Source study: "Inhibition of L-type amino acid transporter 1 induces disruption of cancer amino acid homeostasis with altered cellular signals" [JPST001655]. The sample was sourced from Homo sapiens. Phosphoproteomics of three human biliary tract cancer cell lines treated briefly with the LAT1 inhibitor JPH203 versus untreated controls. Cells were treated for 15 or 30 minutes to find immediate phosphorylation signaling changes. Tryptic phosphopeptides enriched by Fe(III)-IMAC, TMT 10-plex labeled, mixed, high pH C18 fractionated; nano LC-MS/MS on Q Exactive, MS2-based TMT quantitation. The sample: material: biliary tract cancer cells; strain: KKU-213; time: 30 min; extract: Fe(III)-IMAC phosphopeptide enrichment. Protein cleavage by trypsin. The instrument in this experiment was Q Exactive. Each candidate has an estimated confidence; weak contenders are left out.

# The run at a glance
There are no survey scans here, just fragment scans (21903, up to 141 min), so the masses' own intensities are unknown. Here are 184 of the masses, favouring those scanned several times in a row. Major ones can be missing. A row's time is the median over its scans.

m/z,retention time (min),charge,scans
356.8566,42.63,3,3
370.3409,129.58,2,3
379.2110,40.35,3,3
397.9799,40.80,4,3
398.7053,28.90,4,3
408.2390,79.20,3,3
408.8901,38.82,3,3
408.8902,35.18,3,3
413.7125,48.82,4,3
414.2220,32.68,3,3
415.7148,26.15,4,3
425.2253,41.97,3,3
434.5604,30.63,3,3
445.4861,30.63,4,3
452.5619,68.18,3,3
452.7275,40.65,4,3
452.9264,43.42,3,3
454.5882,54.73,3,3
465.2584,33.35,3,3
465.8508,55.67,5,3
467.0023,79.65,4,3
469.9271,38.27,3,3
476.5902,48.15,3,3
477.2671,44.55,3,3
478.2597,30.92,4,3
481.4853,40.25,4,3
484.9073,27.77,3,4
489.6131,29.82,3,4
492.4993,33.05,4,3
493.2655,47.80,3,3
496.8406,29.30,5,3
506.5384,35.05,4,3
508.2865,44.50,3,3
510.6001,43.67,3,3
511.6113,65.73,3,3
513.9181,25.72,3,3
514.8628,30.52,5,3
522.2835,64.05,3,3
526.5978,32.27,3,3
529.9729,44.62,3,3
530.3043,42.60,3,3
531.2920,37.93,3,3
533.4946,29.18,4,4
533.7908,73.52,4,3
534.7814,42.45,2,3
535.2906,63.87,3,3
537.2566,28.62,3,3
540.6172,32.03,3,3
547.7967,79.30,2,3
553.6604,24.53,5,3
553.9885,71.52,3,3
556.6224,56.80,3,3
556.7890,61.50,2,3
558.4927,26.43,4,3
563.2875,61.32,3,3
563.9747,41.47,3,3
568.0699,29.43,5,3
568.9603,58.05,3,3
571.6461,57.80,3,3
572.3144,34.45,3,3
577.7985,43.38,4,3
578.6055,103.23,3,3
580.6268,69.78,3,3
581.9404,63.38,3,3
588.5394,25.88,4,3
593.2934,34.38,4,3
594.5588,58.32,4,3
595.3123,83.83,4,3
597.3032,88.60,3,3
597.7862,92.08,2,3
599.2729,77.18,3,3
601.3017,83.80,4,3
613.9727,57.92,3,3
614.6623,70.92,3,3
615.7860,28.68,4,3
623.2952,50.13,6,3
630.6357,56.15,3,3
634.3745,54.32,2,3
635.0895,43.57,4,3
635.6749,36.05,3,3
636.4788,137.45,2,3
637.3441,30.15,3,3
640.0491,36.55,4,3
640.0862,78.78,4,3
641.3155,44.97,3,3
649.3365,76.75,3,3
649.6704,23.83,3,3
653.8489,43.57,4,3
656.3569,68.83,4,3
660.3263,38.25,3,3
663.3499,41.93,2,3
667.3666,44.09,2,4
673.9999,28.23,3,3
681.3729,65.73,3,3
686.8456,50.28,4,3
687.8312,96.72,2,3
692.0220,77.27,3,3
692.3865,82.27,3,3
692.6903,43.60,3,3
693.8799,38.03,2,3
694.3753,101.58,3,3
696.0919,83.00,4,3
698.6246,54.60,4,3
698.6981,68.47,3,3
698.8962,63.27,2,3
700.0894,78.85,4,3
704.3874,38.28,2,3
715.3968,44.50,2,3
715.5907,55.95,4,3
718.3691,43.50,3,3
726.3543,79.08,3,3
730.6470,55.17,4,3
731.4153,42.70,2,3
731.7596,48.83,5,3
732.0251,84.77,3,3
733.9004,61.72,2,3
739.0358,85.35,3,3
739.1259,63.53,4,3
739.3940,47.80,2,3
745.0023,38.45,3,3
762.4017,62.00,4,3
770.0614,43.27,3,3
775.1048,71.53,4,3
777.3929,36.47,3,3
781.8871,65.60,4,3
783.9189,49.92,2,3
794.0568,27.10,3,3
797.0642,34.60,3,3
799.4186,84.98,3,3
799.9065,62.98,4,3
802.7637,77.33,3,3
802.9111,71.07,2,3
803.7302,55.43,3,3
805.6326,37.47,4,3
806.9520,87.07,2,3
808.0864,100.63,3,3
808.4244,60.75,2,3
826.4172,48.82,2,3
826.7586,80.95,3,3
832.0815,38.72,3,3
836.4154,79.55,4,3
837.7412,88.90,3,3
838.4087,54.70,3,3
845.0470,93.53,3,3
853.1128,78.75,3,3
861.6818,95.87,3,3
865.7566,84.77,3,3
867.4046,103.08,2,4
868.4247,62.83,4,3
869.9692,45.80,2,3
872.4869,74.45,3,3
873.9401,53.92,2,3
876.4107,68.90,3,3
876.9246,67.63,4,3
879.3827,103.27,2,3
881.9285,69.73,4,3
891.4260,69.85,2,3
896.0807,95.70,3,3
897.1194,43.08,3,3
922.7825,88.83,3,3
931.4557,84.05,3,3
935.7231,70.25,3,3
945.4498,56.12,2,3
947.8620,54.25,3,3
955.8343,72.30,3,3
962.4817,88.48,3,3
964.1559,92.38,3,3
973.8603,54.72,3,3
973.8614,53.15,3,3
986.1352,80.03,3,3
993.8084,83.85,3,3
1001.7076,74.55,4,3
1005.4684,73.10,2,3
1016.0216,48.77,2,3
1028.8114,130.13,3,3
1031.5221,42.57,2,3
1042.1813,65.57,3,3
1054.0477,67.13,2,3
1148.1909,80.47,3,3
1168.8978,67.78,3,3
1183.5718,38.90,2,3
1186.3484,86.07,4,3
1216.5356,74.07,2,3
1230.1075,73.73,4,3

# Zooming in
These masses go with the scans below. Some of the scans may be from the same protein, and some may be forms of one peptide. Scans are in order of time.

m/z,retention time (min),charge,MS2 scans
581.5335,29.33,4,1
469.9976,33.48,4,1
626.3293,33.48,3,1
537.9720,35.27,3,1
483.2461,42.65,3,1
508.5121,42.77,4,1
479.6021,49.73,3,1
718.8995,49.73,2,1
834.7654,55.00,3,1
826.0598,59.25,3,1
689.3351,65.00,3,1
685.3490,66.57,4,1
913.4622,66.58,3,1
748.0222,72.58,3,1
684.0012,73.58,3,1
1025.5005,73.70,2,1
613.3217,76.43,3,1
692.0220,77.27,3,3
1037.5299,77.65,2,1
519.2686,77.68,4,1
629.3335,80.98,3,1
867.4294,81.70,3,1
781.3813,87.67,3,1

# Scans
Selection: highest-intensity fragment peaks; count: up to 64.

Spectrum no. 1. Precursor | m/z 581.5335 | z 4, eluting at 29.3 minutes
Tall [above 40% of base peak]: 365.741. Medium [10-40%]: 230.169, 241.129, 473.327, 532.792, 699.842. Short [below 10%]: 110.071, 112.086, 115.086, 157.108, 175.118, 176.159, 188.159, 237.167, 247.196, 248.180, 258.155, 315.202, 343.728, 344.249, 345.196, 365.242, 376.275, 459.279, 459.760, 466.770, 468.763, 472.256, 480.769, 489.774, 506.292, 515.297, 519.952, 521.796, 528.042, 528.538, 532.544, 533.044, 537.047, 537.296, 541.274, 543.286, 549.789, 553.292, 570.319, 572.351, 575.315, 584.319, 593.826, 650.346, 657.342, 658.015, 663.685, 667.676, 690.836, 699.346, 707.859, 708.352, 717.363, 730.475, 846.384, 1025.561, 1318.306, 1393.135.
Ions assigned: nothing assigned
Potential peptides: unknown

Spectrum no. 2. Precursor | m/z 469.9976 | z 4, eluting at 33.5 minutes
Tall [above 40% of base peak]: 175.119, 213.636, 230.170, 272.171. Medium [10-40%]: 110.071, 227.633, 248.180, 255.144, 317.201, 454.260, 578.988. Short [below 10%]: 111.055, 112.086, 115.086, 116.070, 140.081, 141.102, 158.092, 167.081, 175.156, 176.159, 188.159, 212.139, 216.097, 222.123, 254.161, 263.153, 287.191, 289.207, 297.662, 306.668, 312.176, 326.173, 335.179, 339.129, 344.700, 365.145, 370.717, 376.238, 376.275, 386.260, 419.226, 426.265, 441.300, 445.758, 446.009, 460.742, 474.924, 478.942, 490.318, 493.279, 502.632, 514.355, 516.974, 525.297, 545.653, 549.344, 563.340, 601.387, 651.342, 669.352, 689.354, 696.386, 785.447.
Ions assigned: 110.071 (imm(H)), 112.086 (imm(R-NH3)), 158.092 (y1-NH3+), 175.119 (y1+), 216.097 (ASG internal), 227.633 (b2++), 230.170 (cleaved tag), 254.161 (y2-H2O+), 255.144 (y2-NH3+), 263.153 (b3++), 272.171 (y2+), 289.207 (a1+), 297.662 (b4-H2O++), 306.668 (b4++), 317.201 (b1+), 326.173 (b5-H2O++), 335.179 (b5++), 426.265 (a2+), 454.260 (b2+), 514.355 (GVK[TMT6plex] internal), 525.297 (b3+), 563.340 (b7++), 601.387 (SGVK[TMT6plex] internal), 651.342 (b5-H2O+), 669.352 (b5+)
Potential peptides:
1. [TMT6plex]-SHASGVK[TMT6plex]TS[Phospho]PDPR (90%)
2. [TMT6plex]-SHASGVK[TMT6plex]T[Phospho]SPDPR (10%)
Too few site-determining ions to place the modification firmly.
From: Lysine-rich nucleolar protein 1 (KNOP1, Q1ED39)

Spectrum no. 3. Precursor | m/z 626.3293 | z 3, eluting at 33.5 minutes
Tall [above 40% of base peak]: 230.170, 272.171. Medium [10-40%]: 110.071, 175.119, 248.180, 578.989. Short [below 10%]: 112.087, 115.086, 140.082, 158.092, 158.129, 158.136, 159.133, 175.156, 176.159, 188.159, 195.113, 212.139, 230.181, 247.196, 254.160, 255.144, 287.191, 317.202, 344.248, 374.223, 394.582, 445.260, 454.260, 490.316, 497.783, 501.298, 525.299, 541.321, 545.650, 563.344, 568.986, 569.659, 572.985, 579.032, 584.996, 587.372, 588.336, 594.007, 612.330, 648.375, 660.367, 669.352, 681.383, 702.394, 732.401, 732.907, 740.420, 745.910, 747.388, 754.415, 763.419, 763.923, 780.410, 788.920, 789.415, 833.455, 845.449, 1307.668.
The same neutral mass as scan 2, in a different charge state and at about the same time. Shared peaks include that scan's b1+, b2+, b3+, b5+, b7++, y1+ and y2+.
Ions assigned: 110.071 (imm(H)), 112.087 (imm(R-NH3)), 158.092 (y1-NH3+), 175.119 (y1+), 230.170 (cleaved tag), 254.160 (y2-H2O+), 255.144 (y2-NH3+), 272.171 (y2+), 317.202 (b1+), 454.260 (b2+), 525.299 (b3+), 563.344 (b7++), 612.330 (b4+), 648.375 (b9-H3PO4++), 669.352 (b5+), 754.415 (b11-H3PO4++)
Potential peptides:
1. [TMT6plex]-SHASGVK[TMT6plex]TS[Phospho]PDPR (80%)
2. [TMT6plex]-SHASGVK[TMT6plex]T[Phospho]SPDPR (15%)
Too few site-determining ions to place the modification firmly.
From: Lysine-rich nucleolar protein 1 (KNOP1, Q1ED39)

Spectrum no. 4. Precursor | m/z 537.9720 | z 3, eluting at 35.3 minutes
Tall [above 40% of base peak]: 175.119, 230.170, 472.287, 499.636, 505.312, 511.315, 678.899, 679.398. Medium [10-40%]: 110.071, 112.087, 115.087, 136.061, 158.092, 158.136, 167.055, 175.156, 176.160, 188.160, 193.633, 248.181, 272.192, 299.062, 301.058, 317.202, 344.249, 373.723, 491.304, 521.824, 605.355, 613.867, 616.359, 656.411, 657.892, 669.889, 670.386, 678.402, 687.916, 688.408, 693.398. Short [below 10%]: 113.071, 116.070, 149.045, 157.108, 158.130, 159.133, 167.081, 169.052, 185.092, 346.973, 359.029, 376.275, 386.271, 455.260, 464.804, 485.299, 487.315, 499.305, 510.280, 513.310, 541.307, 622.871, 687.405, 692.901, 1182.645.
Ions assigned: 112.087 (imm(R-NH3)), 157.108 (y1-H2O+), 158.092 (y1-NH3+), 175.119 (y1+), 230.170 (cleaved tag), 386.271 (b1+), 455.260 (y4-NH3+), 472.287 (y4+), 487.315 (b2+), 505.312 (precursor-H3PO4+++), 521.824 (b5-H3PO4++), 541.307 (y5-H3PO4+), 613.867 (b7-H3PO4++), 616.359 (b3+)
Potential peptides:
1. [TMT6plex]-RTEK[TMT6plex]S[Phospho]PSLR (99%)
From: Lysine-rich nucleolar protein 1 (KNOP1, Q1ED39)

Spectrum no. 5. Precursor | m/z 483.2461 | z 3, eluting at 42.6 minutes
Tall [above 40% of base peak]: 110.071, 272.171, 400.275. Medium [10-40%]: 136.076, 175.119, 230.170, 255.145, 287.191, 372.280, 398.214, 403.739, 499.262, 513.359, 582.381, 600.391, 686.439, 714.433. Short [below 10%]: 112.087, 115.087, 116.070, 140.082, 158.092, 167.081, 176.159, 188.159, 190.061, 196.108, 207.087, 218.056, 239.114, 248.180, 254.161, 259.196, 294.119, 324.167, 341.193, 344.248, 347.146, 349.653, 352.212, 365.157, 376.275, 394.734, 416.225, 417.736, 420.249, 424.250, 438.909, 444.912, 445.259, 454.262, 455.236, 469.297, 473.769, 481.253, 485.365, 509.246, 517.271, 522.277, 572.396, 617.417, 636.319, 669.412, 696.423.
Ions assigned: 110.071 (imm(H)), 112.087 (imm(R-NH3)), 158.092 (y1-NH3+), 175.119 (y1+), 230.170 (cleaved tag), 239.114 (HT internal), 254.161 (y2-H2O+), 255.145 (y2-NH3+), 259.196 (a1+), 272.171 (y2+), 287.191 (b1+), 341.193 (y3-H3PO4+), 372.280 (a2+), 398.214 (y4-H3PO4+), 400.275 (b2+), 417.736 (b6-NH3++), 485.365 (a3+), 499.262 (y5-H3PO4+), 513.359 (b3+), 572.396 (a4+), 582.381 (b4-H2O+), 600.391 (b4+), 636.319 (y6-H3PO4+), 686.439 (a5+), 696.423 (b5-H2O+), 714.433 (b5+)
Potential peptides:
1. [TMT6plex]-GLLSNHTGS[Phospho]PR (98%)
From: Chromatin assembly factor 1 subunit A (CHAF1A, Q13111)

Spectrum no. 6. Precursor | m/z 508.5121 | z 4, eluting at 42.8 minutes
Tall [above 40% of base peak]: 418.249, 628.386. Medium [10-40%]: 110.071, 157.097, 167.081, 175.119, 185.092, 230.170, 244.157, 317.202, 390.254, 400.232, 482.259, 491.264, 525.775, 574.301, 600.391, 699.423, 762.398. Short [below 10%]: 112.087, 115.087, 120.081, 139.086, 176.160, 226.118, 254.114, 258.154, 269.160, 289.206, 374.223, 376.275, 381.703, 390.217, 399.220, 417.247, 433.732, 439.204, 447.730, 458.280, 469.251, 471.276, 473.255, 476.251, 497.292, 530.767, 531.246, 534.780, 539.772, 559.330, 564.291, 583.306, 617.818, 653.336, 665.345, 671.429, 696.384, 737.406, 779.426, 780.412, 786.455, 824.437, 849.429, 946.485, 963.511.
Ions assigned: 112.087 (imm(R-NH3)), 157.097 (SP-CO internal), 167.081 (SP-H2O internal), 175.119 (y1+), 185.092 (SP internal), 226.118 (PQ internal), 230.170 (cleaved tag), 289.206 (a1+), 317.202 (b1+), 390.217 (y7-H3PO4++), 390.254 (a2+), 400.232 (y3+), 418.249 (b2+), 433.732 (y8-H3PO4++), 439.204 (y7++), 469.251 (y4-H3PO4+), 482.259 (y9-H3PO4++), 497.292 (b3-H2O+), 525.775 (y10-H3PO4++), 531.246 (y9++), 574.301 (y11-H3PO4++), 600.391 (a4+), 617.818 (y12-H3PO4++), 628.386 (b4+), 653.336 (y13-H3PO4++), 671.429 (a5+), 699.423 (b5+), 779.426 (y7-H3PO4+), 786.455 (b6+), 963.511 (y9-H3PO4+)
Potential peptides:
1. [TMT6plex]-STPLASPSPSPGRS[Phospho]PQR (95%)
From: Protein ELYS (AHCTF1, Q8WYP5)

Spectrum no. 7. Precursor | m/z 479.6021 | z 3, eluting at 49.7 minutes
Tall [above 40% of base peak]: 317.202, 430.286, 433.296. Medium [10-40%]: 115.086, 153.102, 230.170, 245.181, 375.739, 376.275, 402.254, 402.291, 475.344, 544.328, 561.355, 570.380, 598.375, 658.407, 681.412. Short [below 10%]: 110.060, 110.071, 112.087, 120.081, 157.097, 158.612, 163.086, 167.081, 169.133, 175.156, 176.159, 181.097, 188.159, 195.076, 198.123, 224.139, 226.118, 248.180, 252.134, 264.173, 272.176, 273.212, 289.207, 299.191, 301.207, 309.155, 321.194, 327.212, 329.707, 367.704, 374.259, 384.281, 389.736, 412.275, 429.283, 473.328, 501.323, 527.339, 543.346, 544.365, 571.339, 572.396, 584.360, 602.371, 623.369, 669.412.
Ions assigned: 198.123 (PQ-CO internal), 226.118 (PQ internal), 230.170 (cleaved tag), 289.207 (a1+), 317.202 (b1+), 321.194 (y4-NH3++), 329.707 (y4++), 376.275 (y1+), 402.291 (a2+), 412.275 (b2-H2O+), 430.286 (b2+), 433.296 (y2+), 527.339 (b3+), 543.346 (y3-H2O+), 544.328 (y3-NH3+), 561.355 (y3+), 570.380 (a4+), 598.375 (b4+), 658.407 (y4+), 681.412 (b5-H3PO4+)
Potential peptides:
1. [TMT6plex]-SLPAT[Phospho]PQGK[TMT6plex] (99%)
From: Chromatin assembly factor 1 subunit A (CHAF1A, Q13111)

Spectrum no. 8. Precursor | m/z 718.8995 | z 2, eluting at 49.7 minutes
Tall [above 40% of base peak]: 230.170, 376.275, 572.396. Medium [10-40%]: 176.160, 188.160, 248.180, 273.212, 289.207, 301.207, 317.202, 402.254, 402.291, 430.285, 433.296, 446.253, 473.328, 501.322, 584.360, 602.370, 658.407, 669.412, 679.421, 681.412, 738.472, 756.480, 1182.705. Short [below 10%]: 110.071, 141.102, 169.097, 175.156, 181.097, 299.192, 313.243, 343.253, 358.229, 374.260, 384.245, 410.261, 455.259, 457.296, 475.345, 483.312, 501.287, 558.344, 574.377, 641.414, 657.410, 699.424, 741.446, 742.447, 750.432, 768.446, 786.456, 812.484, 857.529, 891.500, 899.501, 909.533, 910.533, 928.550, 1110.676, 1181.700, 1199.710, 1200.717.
Same neutral mass as scan 7, in a different charge state and at about the same time. Recurring here: scan 7's b1+, b2+, y1+, y2+ and y4+.
Ions assigned: 230.170 (cleaved tag), 289.207 (a1+), 317.202 (b1+), 376.275 (y1+), 402.291 (a2+), 430.285 (b2+), 433.296 (y2+), 658.407 (y4+), 681.412 (b5-H3PO4+), 741.446 (y5-H3PO4+), 812.484 (y6-H3PO4+), 909.533 (y7-H3PO4+)
Potential peptides:
1. [TMT6plex]-SLPAT[Phospho]PQGK[TMT6plex] (99%)
From: Chromatin assembly factor 1 subunit A (CHAF1A, Q13111)

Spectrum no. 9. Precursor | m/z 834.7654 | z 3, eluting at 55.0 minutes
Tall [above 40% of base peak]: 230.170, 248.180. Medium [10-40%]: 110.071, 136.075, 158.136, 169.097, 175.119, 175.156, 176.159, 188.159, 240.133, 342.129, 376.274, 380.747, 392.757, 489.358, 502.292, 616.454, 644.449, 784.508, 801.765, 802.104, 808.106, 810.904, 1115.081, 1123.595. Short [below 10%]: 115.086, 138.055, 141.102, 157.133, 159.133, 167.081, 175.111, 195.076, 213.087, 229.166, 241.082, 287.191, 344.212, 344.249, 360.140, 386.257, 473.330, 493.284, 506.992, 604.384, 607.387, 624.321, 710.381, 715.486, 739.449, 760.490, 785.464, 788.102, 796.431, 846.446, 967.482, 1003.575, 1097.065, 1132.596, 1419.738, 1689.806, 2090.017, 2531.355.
Ions assigned: 230.170 (cleaved tag), 287.191 (b1+), 376.274 (y1+), 380.747 (y4++), 392.757 (b4-H3PO4++), 489.358 (y2+), 493.284 (y6-H2O++), 502.292 (y6++), 604.384 (y3+), 616.454 (a2+), 624.321 (y8++), 644.449 (b2+), 715.486 (b3+), 760.490 (y4+), 784.508 (b4-H3PO4+), 802.104 (precursor-H3PO4+++), 810.904 (y11++), 1003.575 (y6+)
Potential peptides:
1. [TMT6plex]-GK[TMT6plex]AS[Phospho]PFEEDQN[Deamidated]RDLK[TMT6plex] (80%)
2. [TMT6plex]-GK[TMT6plex]AS[Phospho]PFEEDQ[Deamidated]NRDLK[TMT6plex] (5%)
From: Pumilio homolog 2 (PUM2, Q8TB72)

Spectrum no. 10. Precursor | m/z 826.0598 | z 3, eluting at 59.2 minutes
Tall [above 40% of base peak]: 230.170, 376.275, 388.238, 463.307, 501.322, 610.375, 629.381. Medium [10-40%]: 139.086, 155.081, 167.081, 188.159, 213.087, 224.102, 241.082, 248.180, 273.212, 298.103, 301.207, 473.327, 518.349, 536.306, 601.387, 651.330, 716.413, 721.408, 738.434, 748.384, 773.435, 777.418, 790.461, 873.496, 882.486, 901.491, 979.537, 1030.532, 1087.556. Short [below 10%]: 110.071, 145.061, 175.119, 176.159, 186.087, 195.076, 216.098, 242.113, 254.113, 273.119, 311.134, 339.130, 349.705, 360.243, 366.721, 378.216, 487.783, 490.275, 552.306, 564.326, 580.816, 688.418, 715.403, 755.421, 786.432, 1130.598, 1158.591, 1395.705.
Ions assigned: 145.061 (SG internal), 155.081 (PG internal), 186.087 (GQ internal), 216.098 (QS internal), 224.102 (PGS-H2O internal), 230.170 (cleaved tag), 242.113 (PGS internal), 273.119 (QSG internal), 273.212 (a1+), 301.207 (b1+), 360.243 (a2+), 376.275 (y1+), 388.238 (b2+), 463.307 (y2+), 473.327 (a3+), 490.275 (y7++), 501.322 (b3+), 601.387 (a4+), 610.375 (y3+), 629.381 (b4+), 688.418 (a5+), 716.413 (b5+), 721.408 (y4-NH3+), 738.434 (y4+), 755.421 (b6-H2O+), 773.435 (b6+), 873.496 (a7+), 882.486 (y6+), 901.491 (b7+), 979.537 (y7+), 1030.532 (b8+), 1087.556 (b9+), 1130.598 (a10+), 1158.591 (b10+)
Potential peptides:
1. [TMT6plex]-ASLQSGQEGAGDS[Phospho]PGSQFSK[TMT6plex] (99%)
From: Forkhead box protein O1 (FOXO1, Q12778)

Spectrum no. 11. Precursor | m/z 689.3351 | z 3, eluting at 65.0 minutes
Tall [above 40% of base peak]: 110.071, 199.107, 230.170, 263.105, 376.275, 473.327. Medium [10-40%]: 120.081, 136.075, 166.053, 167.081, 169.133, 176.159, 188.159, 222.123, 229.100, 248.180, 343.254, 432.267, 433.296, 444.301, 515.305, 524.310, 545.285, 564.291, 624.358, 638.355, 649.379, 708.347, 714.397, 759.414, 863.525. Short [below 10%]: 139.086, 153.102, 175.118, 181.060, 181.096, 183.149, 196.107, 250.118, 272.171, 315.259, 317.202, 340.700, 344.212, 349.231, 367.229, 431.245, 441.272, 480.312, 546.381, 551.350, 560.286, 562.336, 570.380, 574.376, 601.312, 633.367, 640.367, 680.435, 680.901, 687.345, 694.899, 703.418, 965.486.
Ions assigned: 166.053 (y1+), 199.107 (y2-CH4SO+), 230.170 (cleaved tag), 263.105 (y2+), 315.259 (a1+), 343.254 (b1+), 349.231 (b4++), 432.267 (b6-H3PO4++), 444.301 (b2+), 524.310 (b8-H3PO4++), 564.291 (b8-H2O++), 638.355 (b10-H3PO4++), 680.435 (b4-NH3+), 687.345 (b10++), 694.899 (b11-H3PO4++), 759.414 (b12-H3PO4++), 863.525 (b6-H3PO4+)
Potential peptides:
1. [TMT6plex]-LTPRPS[Phospho]PSPMIESTPM[Oxidation] (55%)
2. [TMT6plex]-LTPRPSPS[Phospho]PMIESTPM[Oxidation] (10%)
Too few site-determining ions to place the modification firmly.
From: Transcription elongation factor SPT6 (SUPT6H, Q7KZ85), if the peptide is right

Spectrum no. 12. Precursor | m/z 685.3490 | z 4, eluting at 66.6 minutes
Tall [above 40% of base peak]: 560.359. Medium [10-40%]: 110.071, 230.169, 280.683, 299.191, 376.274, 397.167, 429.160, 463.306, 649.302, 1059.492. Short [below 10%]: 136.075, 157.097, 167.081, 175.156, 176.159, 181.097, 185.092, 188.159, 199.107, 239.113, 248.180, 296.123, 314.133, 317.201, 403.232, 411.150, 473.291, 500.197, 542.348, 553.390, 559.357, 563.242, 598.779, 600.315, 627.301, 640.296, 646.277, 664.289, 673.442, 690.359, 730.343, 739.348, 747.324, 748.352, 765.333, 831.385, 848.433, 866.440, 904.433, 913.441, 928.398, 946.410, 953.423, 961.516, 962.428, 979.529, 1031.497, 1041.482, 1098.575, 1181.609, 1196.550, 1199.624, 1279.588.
Ions assigned: 110.071 (imm(H)), 136.075 (imm(Y)), 157.097 (PS-CO internal), 167.081 (PS-H2O internal), 181.097 (TP-H2O internal), 185.092 (PS internal), 199.107 (TP internal), 230.169 (cleaved tag), 239.113 (HT internal), 280.683 (y3++), 296.123 (PSE-H2O internal), 314.133 (PSE internal), 376.274 (y1+), 397.167 (b1+), 429.160 (PSED internal), 463.306 (y2+), 500.197 (PSEDA internal), 542.348 (y3-H2O+), 560.359 (y3+), 563.242 (b3-H2O+), 598.779 (b8++), 600.315 (b9-H3PO4++), 640.296 (b9-H2O++), 649.302 (b9++), 664.289 (b4-H2O+), 673.442 (y4+), 739.348 (b11-H2O++), 748.352 (b11++), 765.333 (b5-H2O+), 831.385 (b13-H2O++), 848.433 (b6-H3PO4+), 913.441 (b15-H3PO4++), 928.398 (b6-H2O+), 946.410 (b6+), 953.423 (b15-H2O++), 961.516 (b7-H3PO4+), 962.428 (b15++), 1031.497 (a7+), 1041.482 (b7-H2O+), 1059.492 (b7+), 1098.575 (b8-H3PO4+), 1196.550 (b8+), 1199.624 (b9-H3PO4+), 1279.588 (b9-H2O+)
Potential peptides:
1. [TMT6plex]-S[Phospho]PSTTYLHTPTPSEDAAIPSK[TMT6plex] (98%)
From: Chromatin assembly factor 1 subunit A (CHAF1A, Q13111)

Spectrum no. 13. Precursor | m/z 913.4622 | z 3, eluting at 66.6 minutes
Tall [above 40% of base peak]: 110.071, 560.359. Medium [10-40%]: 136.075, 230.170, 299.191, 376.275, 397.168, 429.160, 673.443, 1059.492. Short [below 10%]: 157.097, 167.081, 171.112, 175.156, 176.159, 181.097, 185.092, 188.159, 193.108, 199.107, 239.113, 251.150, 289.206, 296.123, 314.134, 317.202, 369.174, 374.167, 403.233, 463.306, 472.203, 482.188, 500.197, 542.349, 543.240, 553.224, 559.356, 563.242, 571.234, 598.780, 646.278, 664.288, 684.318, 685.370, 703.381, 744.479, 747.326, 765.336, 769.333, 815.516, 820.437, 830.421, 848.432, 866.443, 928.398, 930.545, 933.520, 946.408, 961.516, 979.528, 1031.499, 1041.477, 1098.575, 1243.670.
The same neutral mass as scan 12, in a different charge state and at about the same time. Shared peaks include scan 12's b1+, b6+, b7+, b8++, y1+, y2+, y3+ and y4+.
Ions assigned: 110.071 (imm(H)), 136.075 (imm(Y)), 157.097 (PS-CO internal), 167.081 (PS-H2O internal), 171.112 (TP-CO internal), 181.097 (TP-H2O internal), 185.092 (PS internal), 199.107 (TP internal), 230.170 (cleaved tag), 239.113 (HT internal), 251.150 (LH internal), 296.123 (PSE-H2O internal), 314.134 (PSE internal), 369.174 (a1+), 376.275 (y1+), 397.168 (b1+), 429.160 (PSED internal), 463.306 (y2+), 500.197 (PSEDA internal), 542.349 (y3-H2O+), 560.359 (y3+), 563.242 (b3-H2O+), 571.234 (PSEDAA internal), 598.780 (b8++), 664.288 (b4-H2O+), 673.443 (y4+), 685.370 (b5-H3PO4+), 744.479 (y5+), 765.336 (b5-H2O+), 815.516 (y6+), 848.432 (b6-H3PO4+), 928.398 (b6-H2O+), 930.545 (y7+), 946.408 (b6+), 961.516 (b7-H3PO4+), 1031.499 (a7+), 1041.477 (b7-H2O+), 1059.492 (b7+), 1098.575 (b8-H3PO4+), 1243.670 (y10+)
Potential peptides:
1. [TMT6plex]-S[Phospho]PSTTYLHTPTPSEDAAIPSK[TMT6plex] (98%)
From: Chromatin assembly factor 1 subunit A (CHAF1A, Q13111)

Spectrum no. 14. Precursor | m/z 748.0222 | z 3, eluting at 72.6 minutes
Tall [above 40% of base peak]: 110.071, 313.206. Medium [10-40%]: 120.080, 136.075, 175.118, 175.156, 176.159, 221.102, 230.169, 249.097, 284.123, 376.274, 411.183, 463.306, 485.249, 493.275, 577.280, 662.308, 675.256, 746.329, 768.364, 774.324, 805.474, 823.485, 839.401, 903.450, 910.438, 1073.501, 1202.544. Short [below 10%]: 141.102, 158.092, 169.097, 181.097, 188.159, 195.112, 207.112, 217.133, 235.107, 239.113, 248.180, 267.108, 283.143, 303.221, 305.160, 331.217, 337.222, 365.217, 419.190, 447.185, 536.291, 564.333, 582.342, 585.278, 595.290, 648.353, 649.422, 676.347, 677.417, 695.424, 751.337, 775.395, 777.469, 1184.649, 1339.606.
Ions assigned: 110.071 (imm(H)), 120.080 (imm(F)), 136.075 (imm(Y)), 141.102 (AP-CO internal), 158.092 (y1-NH3+), 169.097 (AP internal), 175.118 (y1+), 195.112 (PP internal), 207.112 (YA-CO internal), 230.169 (cleaved tag), 235.107 (YA internal), 239.113 (HE-CO internal), 249.097 (HE-H2O internal), 267.108 (HE internal), 284.123 (PAD internal), 305.160 (y2-NH3+), 365.217 (PPGL internal), 411.183 (b1+), 447.185 (PADY internal), 485.249 (y3+), 493.275 (PPGLQ internal), 536.291 (b8-H3PO4++), 564.333 (b4-H3PO4+), 585.278 (b8++), 662.308 (b4+), 677.417 (b5-H3PO4+), 751.337 (y6-NH3+), 768.364 (y6+), 775.395 (b5+), 805.474 (b6-H3PO4+), 839.401 (y7+), 903.450 (b6+), 910.438 (y8+), 1073.501 (y9+), 1202.544 (y10+), 1339.606 (y11+)
Potential peptides:
1. [TMT6plex]-T[Phospho]PPGLQHEYAAPADYFR (99%)
From: Nucleoporin p58/p45 (NUP58, Q9BVL2)

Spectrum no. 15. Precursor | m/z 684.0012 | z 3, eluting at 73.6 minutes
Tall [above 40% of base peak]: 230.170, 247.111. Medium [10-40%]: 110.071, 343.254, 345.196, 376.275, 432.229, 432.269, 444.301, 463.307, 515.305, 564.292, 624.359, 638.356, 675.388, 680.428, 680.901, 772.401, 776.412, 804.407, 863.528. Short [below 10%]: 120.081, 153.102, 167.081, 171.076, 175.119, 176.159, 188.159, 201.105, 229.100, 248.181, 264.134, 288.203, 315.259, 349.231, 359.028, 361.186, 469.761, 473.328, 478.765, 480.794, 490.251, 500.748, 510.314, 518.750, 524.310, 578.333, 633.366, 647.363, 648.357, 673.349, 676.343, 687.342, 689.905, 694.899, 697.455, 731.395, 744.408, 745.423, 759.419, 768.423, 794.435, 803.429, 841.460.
Ions assigned: 229.100 (y2-H2O+), 230.170 (cleaved tag), 247.111 (y2+), 315.259 (a1+), 343.254 (b1+), 349.231 (b4++), 432.269 (b6-H3PO4++), 444.301 (b2+), 480.794 (b7-H3PO4++), 524.310 (b8-H3PO4++), 564.292 (b8-H2O++), 638.356 (b10-H3PO4++), 680.428 (b4-NH3+), 687.342 (b10++), 694.899 (b11-H3PO4++), 697.455 (b4+), 759.419 (b12-H3PO4++), 863.528 (b6-H3PO4+)
Potential peptides:
1. [TMT6plex]-LTPRPS[Phospho]PSPMIESTPM (70%)
From: Transcription elongation factor SPT6 (SUPT6H, Q7KZ85), if the peptide is right

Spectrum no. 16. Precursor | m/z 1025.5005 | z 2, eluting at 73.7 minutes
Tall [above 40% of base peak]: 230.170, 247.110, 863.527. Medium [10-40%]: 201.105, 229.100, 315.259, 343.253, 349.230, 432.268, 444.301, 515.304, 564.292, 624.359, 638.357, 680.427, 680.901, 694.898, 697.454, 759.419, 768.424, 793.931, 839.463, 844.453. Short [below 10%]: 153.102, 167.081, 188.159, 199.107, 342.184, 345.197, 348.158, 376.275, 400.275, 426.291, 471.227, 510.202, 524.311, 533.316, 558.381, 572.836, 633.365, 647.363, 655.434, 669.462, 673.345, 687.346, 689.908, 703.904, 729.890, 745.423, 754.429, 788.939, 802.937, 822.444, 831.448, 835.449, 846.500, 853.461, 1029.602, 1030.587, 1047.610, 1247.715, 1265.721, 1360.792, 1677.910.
Ions assigned: 199.107 (TP internal), 229.100 (y2-H2O+), 230.170 (cleaved tag), 247.110 (y2+), 315.259 (a1+), 342.184 (PMI internal), 343.253 (b1+), 348.158 (y3+), 426.291 (b2-H2O+), 444.301 (b2+), 471.227 (PMIE internal), 524.311 (b8-H3PO4++), 564.292 (b8-H2O++), 572.836 (b9-H3PO4++), 638.357 (b10-H3PO4++), 669.462 (a4+), 680.427 (b4-NH3+), 687.346 (b10++), 694.898 (b11-H3PO4++), 697.454 (b4+), 759.419 (b12-H3PO4++), 802.937 (b13-H3PO4++), 853.461 (b14-H3PO4++), 863.527 (b6-H3PO4+), 1047.610 (b8-H3PO4+)
Potential peptides:
1. [TMT6plex]-LTPRPS[Phospho]PSPMIESTPM (98%)
From: Transcription elongation factor SPT6 (SUPT6H, Q7KZ85)

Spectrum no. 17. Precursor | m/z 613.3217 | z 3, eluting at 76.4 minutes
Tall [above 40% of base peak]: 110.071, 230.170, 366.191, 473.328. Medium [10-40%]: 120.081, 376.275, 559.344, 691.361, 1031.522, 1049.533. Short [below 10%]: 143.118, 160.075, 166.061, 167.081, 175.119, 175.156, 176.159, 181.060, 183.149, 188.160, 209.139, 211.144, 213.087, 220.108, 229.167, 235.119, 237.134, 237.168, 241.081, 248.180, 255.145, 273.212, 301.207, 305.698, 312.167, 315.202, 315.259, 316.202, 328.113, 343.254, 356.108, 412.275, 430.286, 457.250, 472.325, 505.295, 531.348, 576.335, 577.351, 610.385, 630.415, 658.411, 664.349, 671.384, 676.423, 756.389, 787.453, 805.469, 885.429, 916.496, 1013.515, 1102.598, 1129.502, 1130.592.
Ions assigned: 110.071 (imm(H)), 120.081 (imm(F)), 209.139 (VH-CO internal), 230.170 (cleaved tag), 235.119 (HP internal), 237.134 (VH internal), 237.168 (y2++), 305.698 (y3++), 315.259 (a1+), 343.254 (b1+), 376.275 (y1+), 412.275 (b2-H3PO4+), 473.328 (y2+), 559.344 (b3-H3PO4+), 610.385 (y3+), 658.411 (b4-H3PO4+), 756.389 (b4+), 787.453 (b5-H3PO4+), 885.429 (b5+), 916.496 (b6-H3PO4+), 1031.522 (b7-H3PO4+), 1129.502 (b7+), 1130.592 (b8-H3PO4+)
Potential peptides:
1. [TMT6plex]-IS[Phospho]FVEEDVHPK[TMT6plex] (99%)
From: Protein ELYS (AHCTF1, Q8WYP5)

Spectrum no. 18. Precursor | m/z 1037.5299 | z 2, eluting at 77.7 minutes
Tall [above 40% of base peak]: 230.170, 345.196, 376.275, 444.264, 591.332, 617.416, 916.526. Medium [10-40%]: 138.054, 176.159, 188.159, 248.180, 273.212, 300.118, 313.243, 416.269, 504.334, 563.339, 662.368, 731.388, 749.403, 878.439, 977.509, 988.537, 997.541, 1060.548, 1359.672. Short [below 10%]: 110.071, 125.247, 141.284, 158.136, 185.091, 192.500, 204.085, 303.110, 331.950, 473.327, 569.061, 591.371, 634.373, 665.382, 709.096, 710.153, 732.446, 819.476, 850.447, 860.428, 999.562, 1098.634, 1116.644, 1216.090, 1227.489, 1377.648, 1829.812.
Ions assigned: 185.091 (PS internal), 230.170 (cleaved tag), 300.118 (PSD internal), 345.196 (b1+), 376.275 (y1+), 416.269 (a2+), 444.264 (b2+), 504.334 (y2+), 563.339 (a3+), 591.332 (b3+), 617.416 (y3+), 634.373 (a4+), 662.368 (b4+), 731.388 (b5-H2O+), 732.446 (y4+), 749.403 (b5+), 819.476 (y5+), 850.447 (a6+), 860.428 (b6-H2O+), 878.439 (b6+), 916.526 (y6+), 977.509 (b7+), 988.537 (precursor-H3PO4++), 999.562 (y7-H3PO4+), 1060.548 (b8-H3PO4+), 1098.634 (y8-H3PO4+)
Potential peptides:
1. [TMT6plex]-DVFASEVT[Phospho]PSDLQK[TMT6plex] (99%)
From: Protein ELYS (AHCTF1, Q8WYP5)

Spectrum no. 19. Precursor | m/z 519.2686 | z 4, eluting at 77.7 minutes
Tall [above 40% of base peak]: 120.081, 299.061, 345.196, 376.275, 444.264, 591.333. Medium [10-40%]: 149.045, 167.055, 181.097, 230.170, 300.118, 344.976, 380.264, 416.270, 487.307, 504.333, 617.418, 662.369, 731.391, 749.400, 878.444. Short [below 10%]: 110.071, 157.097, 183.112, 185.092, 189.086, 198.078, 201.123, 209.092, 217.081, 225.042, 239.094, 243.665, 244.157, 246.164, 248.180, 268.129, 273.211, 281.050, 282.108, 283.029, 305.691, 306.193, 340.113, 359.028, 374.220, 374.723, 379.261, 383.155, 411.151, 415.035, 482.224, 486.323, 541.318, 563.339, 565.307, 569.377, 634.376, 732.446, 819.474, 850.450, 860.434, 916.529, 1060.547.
The same neutral mass as scan 18, at another charge and at about the same time. Shared peaks include that scan's b5+, b6+, y1+, y2+, y3+, y4+, y5+ and y6+.
Ions assigned: 120.081 (imm(F)), 157.097 (PS-CO internal), 185.092 (PS internal), 189.086 (SE-CO internal), 217.081 (SE internal), 230.170 (cleaved tag), 244.157 (y2-NH3++), 282.108 (PSD-H2O internal), 300.118 (PSD internal), 345.196 (b1+), 376.275 (y1+), 416.270 (a2+), 444.264 (b2+), 486.323 (y2-H2O+), 487.307 (y2-NH3+), 504.333 (y2+), 563.339 (a3+), 591.333 (b3+), 617.418 (y3+), 634.376 (a4+), 662.369 (b4+), 731.391 (b5-H2O+), 732.446 (y4+), 749.400 (b5+), 819.474 (y5+), 850.450 (a6+), 860.434 (b6-H2O+), 878.444 (b6+), 916.529 (y6+), 1060.547 (b8-H3PO4+)
Potential peptides:
1. [TMT6plex]-DVFASEVT[Phospho]PSDLQK[TMT6plex] (99%)
From: Protein ELYS (AHCTF1, Q8WYP5)

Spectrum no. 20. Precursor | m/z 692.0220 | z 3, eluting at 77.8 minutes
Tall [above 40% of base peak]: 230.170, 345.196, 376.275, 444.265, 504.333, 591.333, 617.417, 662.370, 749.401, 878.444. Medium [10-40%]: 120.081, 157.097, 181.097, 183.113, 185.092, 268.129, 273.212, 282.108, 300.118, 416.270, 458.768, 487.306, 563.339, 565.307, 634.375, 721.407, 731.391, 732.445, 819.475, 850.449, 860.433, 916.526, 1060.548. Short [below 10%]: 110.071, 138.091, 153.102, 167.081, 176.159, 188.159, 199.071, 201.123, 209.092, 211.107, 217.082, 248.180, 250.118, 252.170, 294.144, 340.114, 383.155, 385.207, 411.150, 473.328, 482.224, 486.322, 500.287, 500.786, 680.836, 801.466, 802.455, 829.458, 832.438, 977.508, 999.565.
The same neutral mass as scan 18, in a different charge state and at about the same time. Recurring here: that scan's b6+, b7+, y1+, y2+, y3+, y4+, y5+ and y6+.
Ions assigned: 120.081 (imm(F)), 157.097 (PS-CO internal), 167.081 (PS-H2O internal), 185.092 (PS internal), 199.071 (SE-H2O internal), 217.082 (SE internal), 230.170 (cleaved tag), 282.108 (PSD-H2O internal), 300.118 (PSD internal), 345.196 (b1+), 376.275 (y1+), 416.270 (a2+), 444.265 (b2+), 458.768 (y6++), 486.322 (y2-H2O+), 487.306 (y2-NH3+), 500.287 (y7-H3PO4++), 500.786 (y7-H3PO4++ M+1), 504.333 (y2+), 563.339 (a3+), 591.333 (b3+), 617.417 (y3+), 634.375 (a4+), 662.370 (b4+), 721.407 (a5+), 731.391 (b5-H2O+), 732.445 (y4+), 749.401 (b5+), 801.466 (y5-H2O+), 802.455 (y5-NH3+), 819.475 (y5+), 850.449 (a6+), 860.433 (b6-H2O+), 878.444 (b6+), 916.526 (y6+), 977.508 (b7+), 999.565 (y7-H3PO4+), 1060.548 (b8-H3PO4+)
Potential peptides:
1. [TMT6plex]-DVFASEVT[Phospho]PSDLQK[TMT6plex] (99%)
From: Protein ELYS (AHCTF1, Q8WYP5)

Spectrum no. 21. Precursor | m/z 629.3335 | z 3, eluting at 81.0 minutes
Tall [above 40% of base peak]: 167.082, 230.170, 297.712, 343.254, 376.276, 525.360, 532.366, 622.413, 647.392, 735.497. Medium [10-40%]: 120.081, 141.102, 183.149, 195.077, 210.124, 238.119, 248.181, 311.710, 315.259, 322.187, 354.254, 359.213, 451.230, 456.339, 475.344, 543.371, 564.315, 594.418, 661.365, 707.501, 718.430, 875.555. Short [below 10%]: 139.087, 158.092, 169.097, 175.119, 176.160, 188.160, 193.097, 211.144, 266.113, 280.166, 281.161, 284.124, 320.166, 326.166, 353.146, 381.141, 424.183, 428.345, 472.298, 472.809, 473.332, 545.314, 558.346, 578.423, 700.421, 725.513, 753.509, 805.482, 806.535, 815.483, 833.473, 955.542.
Ions assigned: 141.102 (PA-CO internal), 169.097 (PA internal), 183.149 (PL-CO internal), 211.144 (PL internal), 230.170 (cleaved tag), 284.124 (PAD internal), 315.259 (a1+), 343.254 (b1+), 376.276 (y1+), 428.345 (a2+), 456.339 (b2+), 475.344 (y2+), 525.360 (b3-H3PO4+), 532.366 (y3+), 622.413 (b4-H3PO4+), 647.392 (y4+), 700.421 (y5-H2O+), 718.430 (y5+), 735.497 (b5-H3PO4+), 805.482 (a5+), 806.535 (b6-H3PO4+), 815.483 (y6+), 833.473 (b5+), 955.542 (y8-H3PO4+)
Potential peptides:
1. [TMT6plex]-LIS[Phospho]PLAS[Phospho]PADGVK[TMT6plex] (99%)
From: Protein ELYS (AHCTF1, Q8WYP5)

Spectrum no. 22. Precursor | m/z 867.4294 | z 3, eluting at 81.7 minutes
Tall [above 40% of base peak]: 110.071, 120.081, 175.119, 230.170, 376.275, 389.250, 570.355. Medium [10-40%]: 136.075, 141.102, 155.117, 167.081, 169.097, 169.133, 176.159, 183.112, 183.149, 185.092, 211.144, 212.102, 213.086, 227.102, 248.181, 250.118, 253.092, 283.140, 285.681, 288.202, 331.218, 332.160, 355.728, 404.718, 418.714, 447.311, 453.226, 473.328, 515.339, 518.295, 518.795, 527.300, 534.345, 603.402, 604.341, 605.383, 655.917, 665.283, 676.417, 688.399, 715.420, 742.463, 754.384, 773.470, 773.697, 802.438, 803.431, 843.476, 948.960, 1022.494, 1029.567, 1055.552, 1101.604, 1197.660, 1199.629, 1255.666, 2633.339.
Ions assigned: 175.119 (y1+), 230.170 (cleaved tag), 283.140 (PAN internal), 285.681 (b3-H3PO4++), 331.218 (b1+), 389.250 (y3+), 418.714 (b5++), 453.226 (b6-H2O++), 527.300 (b8-H3PO4++), 570.355 (b3-H3PO4+), 688.399 (y6+), 802.438 (y7+), 1029.567 (y9+), 1197.660 (y11+)
Potential peptides:
1. [TMT6plex]-TRT[Phospho]PASIN[Deamidated]AT[Phospho]PANINLADLTR (50%)
2. [TMT6plex]-TRT[Phospho]PAS[Phospho]INATPANINLADLTR as its M+1 isotope (35%)
3. [TMT6plex]-TRT[Phospho]PASINAT[Phospho]PANINLADLTR as its M+1 isotope (5%)
From: Transcription elongation factor SPT6 (SUPT6H, Q7KZ85)

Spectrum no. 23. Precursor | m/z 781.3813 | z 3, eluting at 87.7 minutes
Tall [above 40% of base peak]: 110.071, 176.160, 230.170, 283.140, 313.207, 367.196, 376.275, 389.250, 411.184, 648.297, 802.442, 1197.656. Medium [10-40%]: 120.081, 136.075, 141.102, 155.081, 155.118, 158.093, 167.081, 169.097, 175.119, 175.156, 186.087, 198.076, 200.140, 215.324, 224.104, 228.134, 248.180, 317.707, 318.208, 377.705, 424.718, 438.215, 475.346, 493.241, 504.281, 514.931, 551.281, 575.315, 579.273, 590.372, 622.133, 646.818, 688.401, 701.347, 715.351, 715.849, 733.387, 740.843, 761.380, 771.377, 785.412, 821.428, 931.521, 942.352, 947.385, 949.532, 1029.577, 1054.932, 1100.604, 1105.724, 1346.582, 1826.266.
Ions assigned: 158.093 (y1-NH3+), 175.119 (y1+), 230.170 (cleaved tag), 283.140 (PAN internal), 389.250 (y3+), 411.184 (b1+), 504.281 (y4+), 551.281 (a3+), 575.315 (y5+), 579.273 (b3+), 648.297 (b4-H3PO4+), 688.401 (y6+), 733.387 (y14-H2O++), 761.380 (b5-H3PO4+), 785.412 (y7-NH3+), 802.442 (y7+), 1029.577 (y9+), 1100.604 (y10+), 1197.656 (y11+)
Potential peptides:
1. [TMT6plex]-T[Phospho]PAS[Phospho]INATPANINLADLTR (99%)
From: Transcription elongation factor SPT6 (SUPT6H, Q7KZ85)

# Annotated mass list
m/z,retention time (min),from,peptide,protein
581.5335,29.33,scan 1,unknown,-
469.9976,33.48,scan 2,[TMT6plex]-SHASGVK[TMT6plex]TS[Phospho]PDPR (site uncertain),KNOP1
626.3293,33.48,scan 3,[TMT6plex]-SHASGVK[TMT6plex]TS[Phospho]PDPR (site uncertain),KNOP1
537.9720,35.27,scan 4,[TMT6plex]-RTEK[TMT6plex]S[Phospho]PSLR,KNOP1
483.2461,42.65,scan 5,[TMT6plex]-GLLSNHTGS[Phospho]PR,CHAF1A
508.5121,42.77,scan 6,[TMT6plex]-STPLASPSPSPGRS[Phospho]PQR,AHCTF1
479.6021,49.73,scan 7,[TMT6plex]-SLPAT[Phospho]PQGK[TMT6plex],CHAF1A
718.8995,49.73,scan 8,[TMT6plex]-SLPAT[Phospho]PQGK[TMT6plex],CHAF1A
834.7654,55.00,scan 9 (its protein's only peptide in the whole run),[TMT6plex]-GK[TMT6plex]AS[Phospho]PFEEDQN[Deamidated]RDLK[TMT6plex] (uncertain),PUM2 (rests on one peptide)
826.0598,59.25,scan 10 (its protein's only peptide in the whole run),[TMT6plex]-ASLQSGQEGAGDS[Phospho]PGSQFSK[TMT6plex],FOXO1 (rests on one peptide)
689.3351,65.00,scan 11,[TMT6plex]-LTPRPS[Phospho]PSPMIESTPM[Oxidation] (uncertain),"SUPT6H, if the peptide is right"
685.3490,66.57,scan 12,[TMT6plex]-S[Phospho]PSTTYLHTPTPSEDAAIPSK[TMT6plex],CHAF1A
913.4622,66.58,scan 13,[TMT6plex]-S[Phospho]PSTTYLHTPTPSEDAAIPSK[TMT6plex],CHAF1A
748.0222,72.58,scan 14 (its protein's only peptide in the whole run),[TMT6plex]-T[Phospho]PPGLQHEYAAPADYFR,NUP58 (rests on one peptide)
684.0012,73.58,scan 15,[TMT6plex]-LTPRPS[Phospho]PSPMIESTPM (uncertain),"SUPT6H, if the peptide is right"
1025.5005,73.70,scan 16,[TMT6plex]-LTPRPS[Phospho]PSPMIESTPM,SUPT6H
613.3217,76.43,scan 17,[TMT6plex]-IS[Phospho]FVEEDVHPK[TMT6plex],AHCTF1
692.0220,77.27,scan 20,[TMT6plex]-DVFASEVT[Phospho]PSDLQK[TMT6plex],AHCTF1
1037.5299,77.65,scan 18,[TMT6plex]-DVFASEVT[Phospho]PSDLQK[TMT6plex],AHCTF1
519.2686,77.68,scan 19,[TMT6plex]-DVFASEVT[Phospho]PSDLQK[TMT6plex],AHCTF1
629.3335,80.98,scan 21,[TMT6plex]-LIS[Phospho]PLAS[Phospho]PADGVK[TMT6plex],AHCTF1
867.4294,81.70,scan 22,[TMT6plex]-TRT[Phospho]PASIN[Deamidated]AT[Phospho]PANINLADLTR (modification uncertain),SUPT6H
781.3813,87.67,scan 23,[TMT6plex]-T[Phospho]PAS[Phospho]INATPANINLADLTR,SUPT6H

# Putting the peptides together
- Scans 2, 3 and 4: 2 peptides of Lysine-rich nucleolar protein 1 (KNOP1, Q1ED39). These scans cover residues 92-100 and 124-136 of its 458 residues.
- Scans 5, 7, 8, 12 and 13: 3 peptides of Chromatin assembly factor 1 subunit A (CHAF1A, Q13111). These scans cover residues 255-263 and 764-795 of its 956 residues.
- Scans 6, 17, 18, 19, 20 and 21: 4 peptides of Protein ELYS (AHCTF1, Q8WYP5). These scans cover residues 1209-1225, 1231-1241, 1362-1375 and 2220-2232 of its 2266 residues.
- Scans 16, 22 and 23: 3 peptides of Transcription elongation factor SPT6 (SUPT6H, Q7KZ85). These scans cover residues 1530-1550 and 1696-1711 of its 1726 residues. Scans 11 and 15 may belong here too.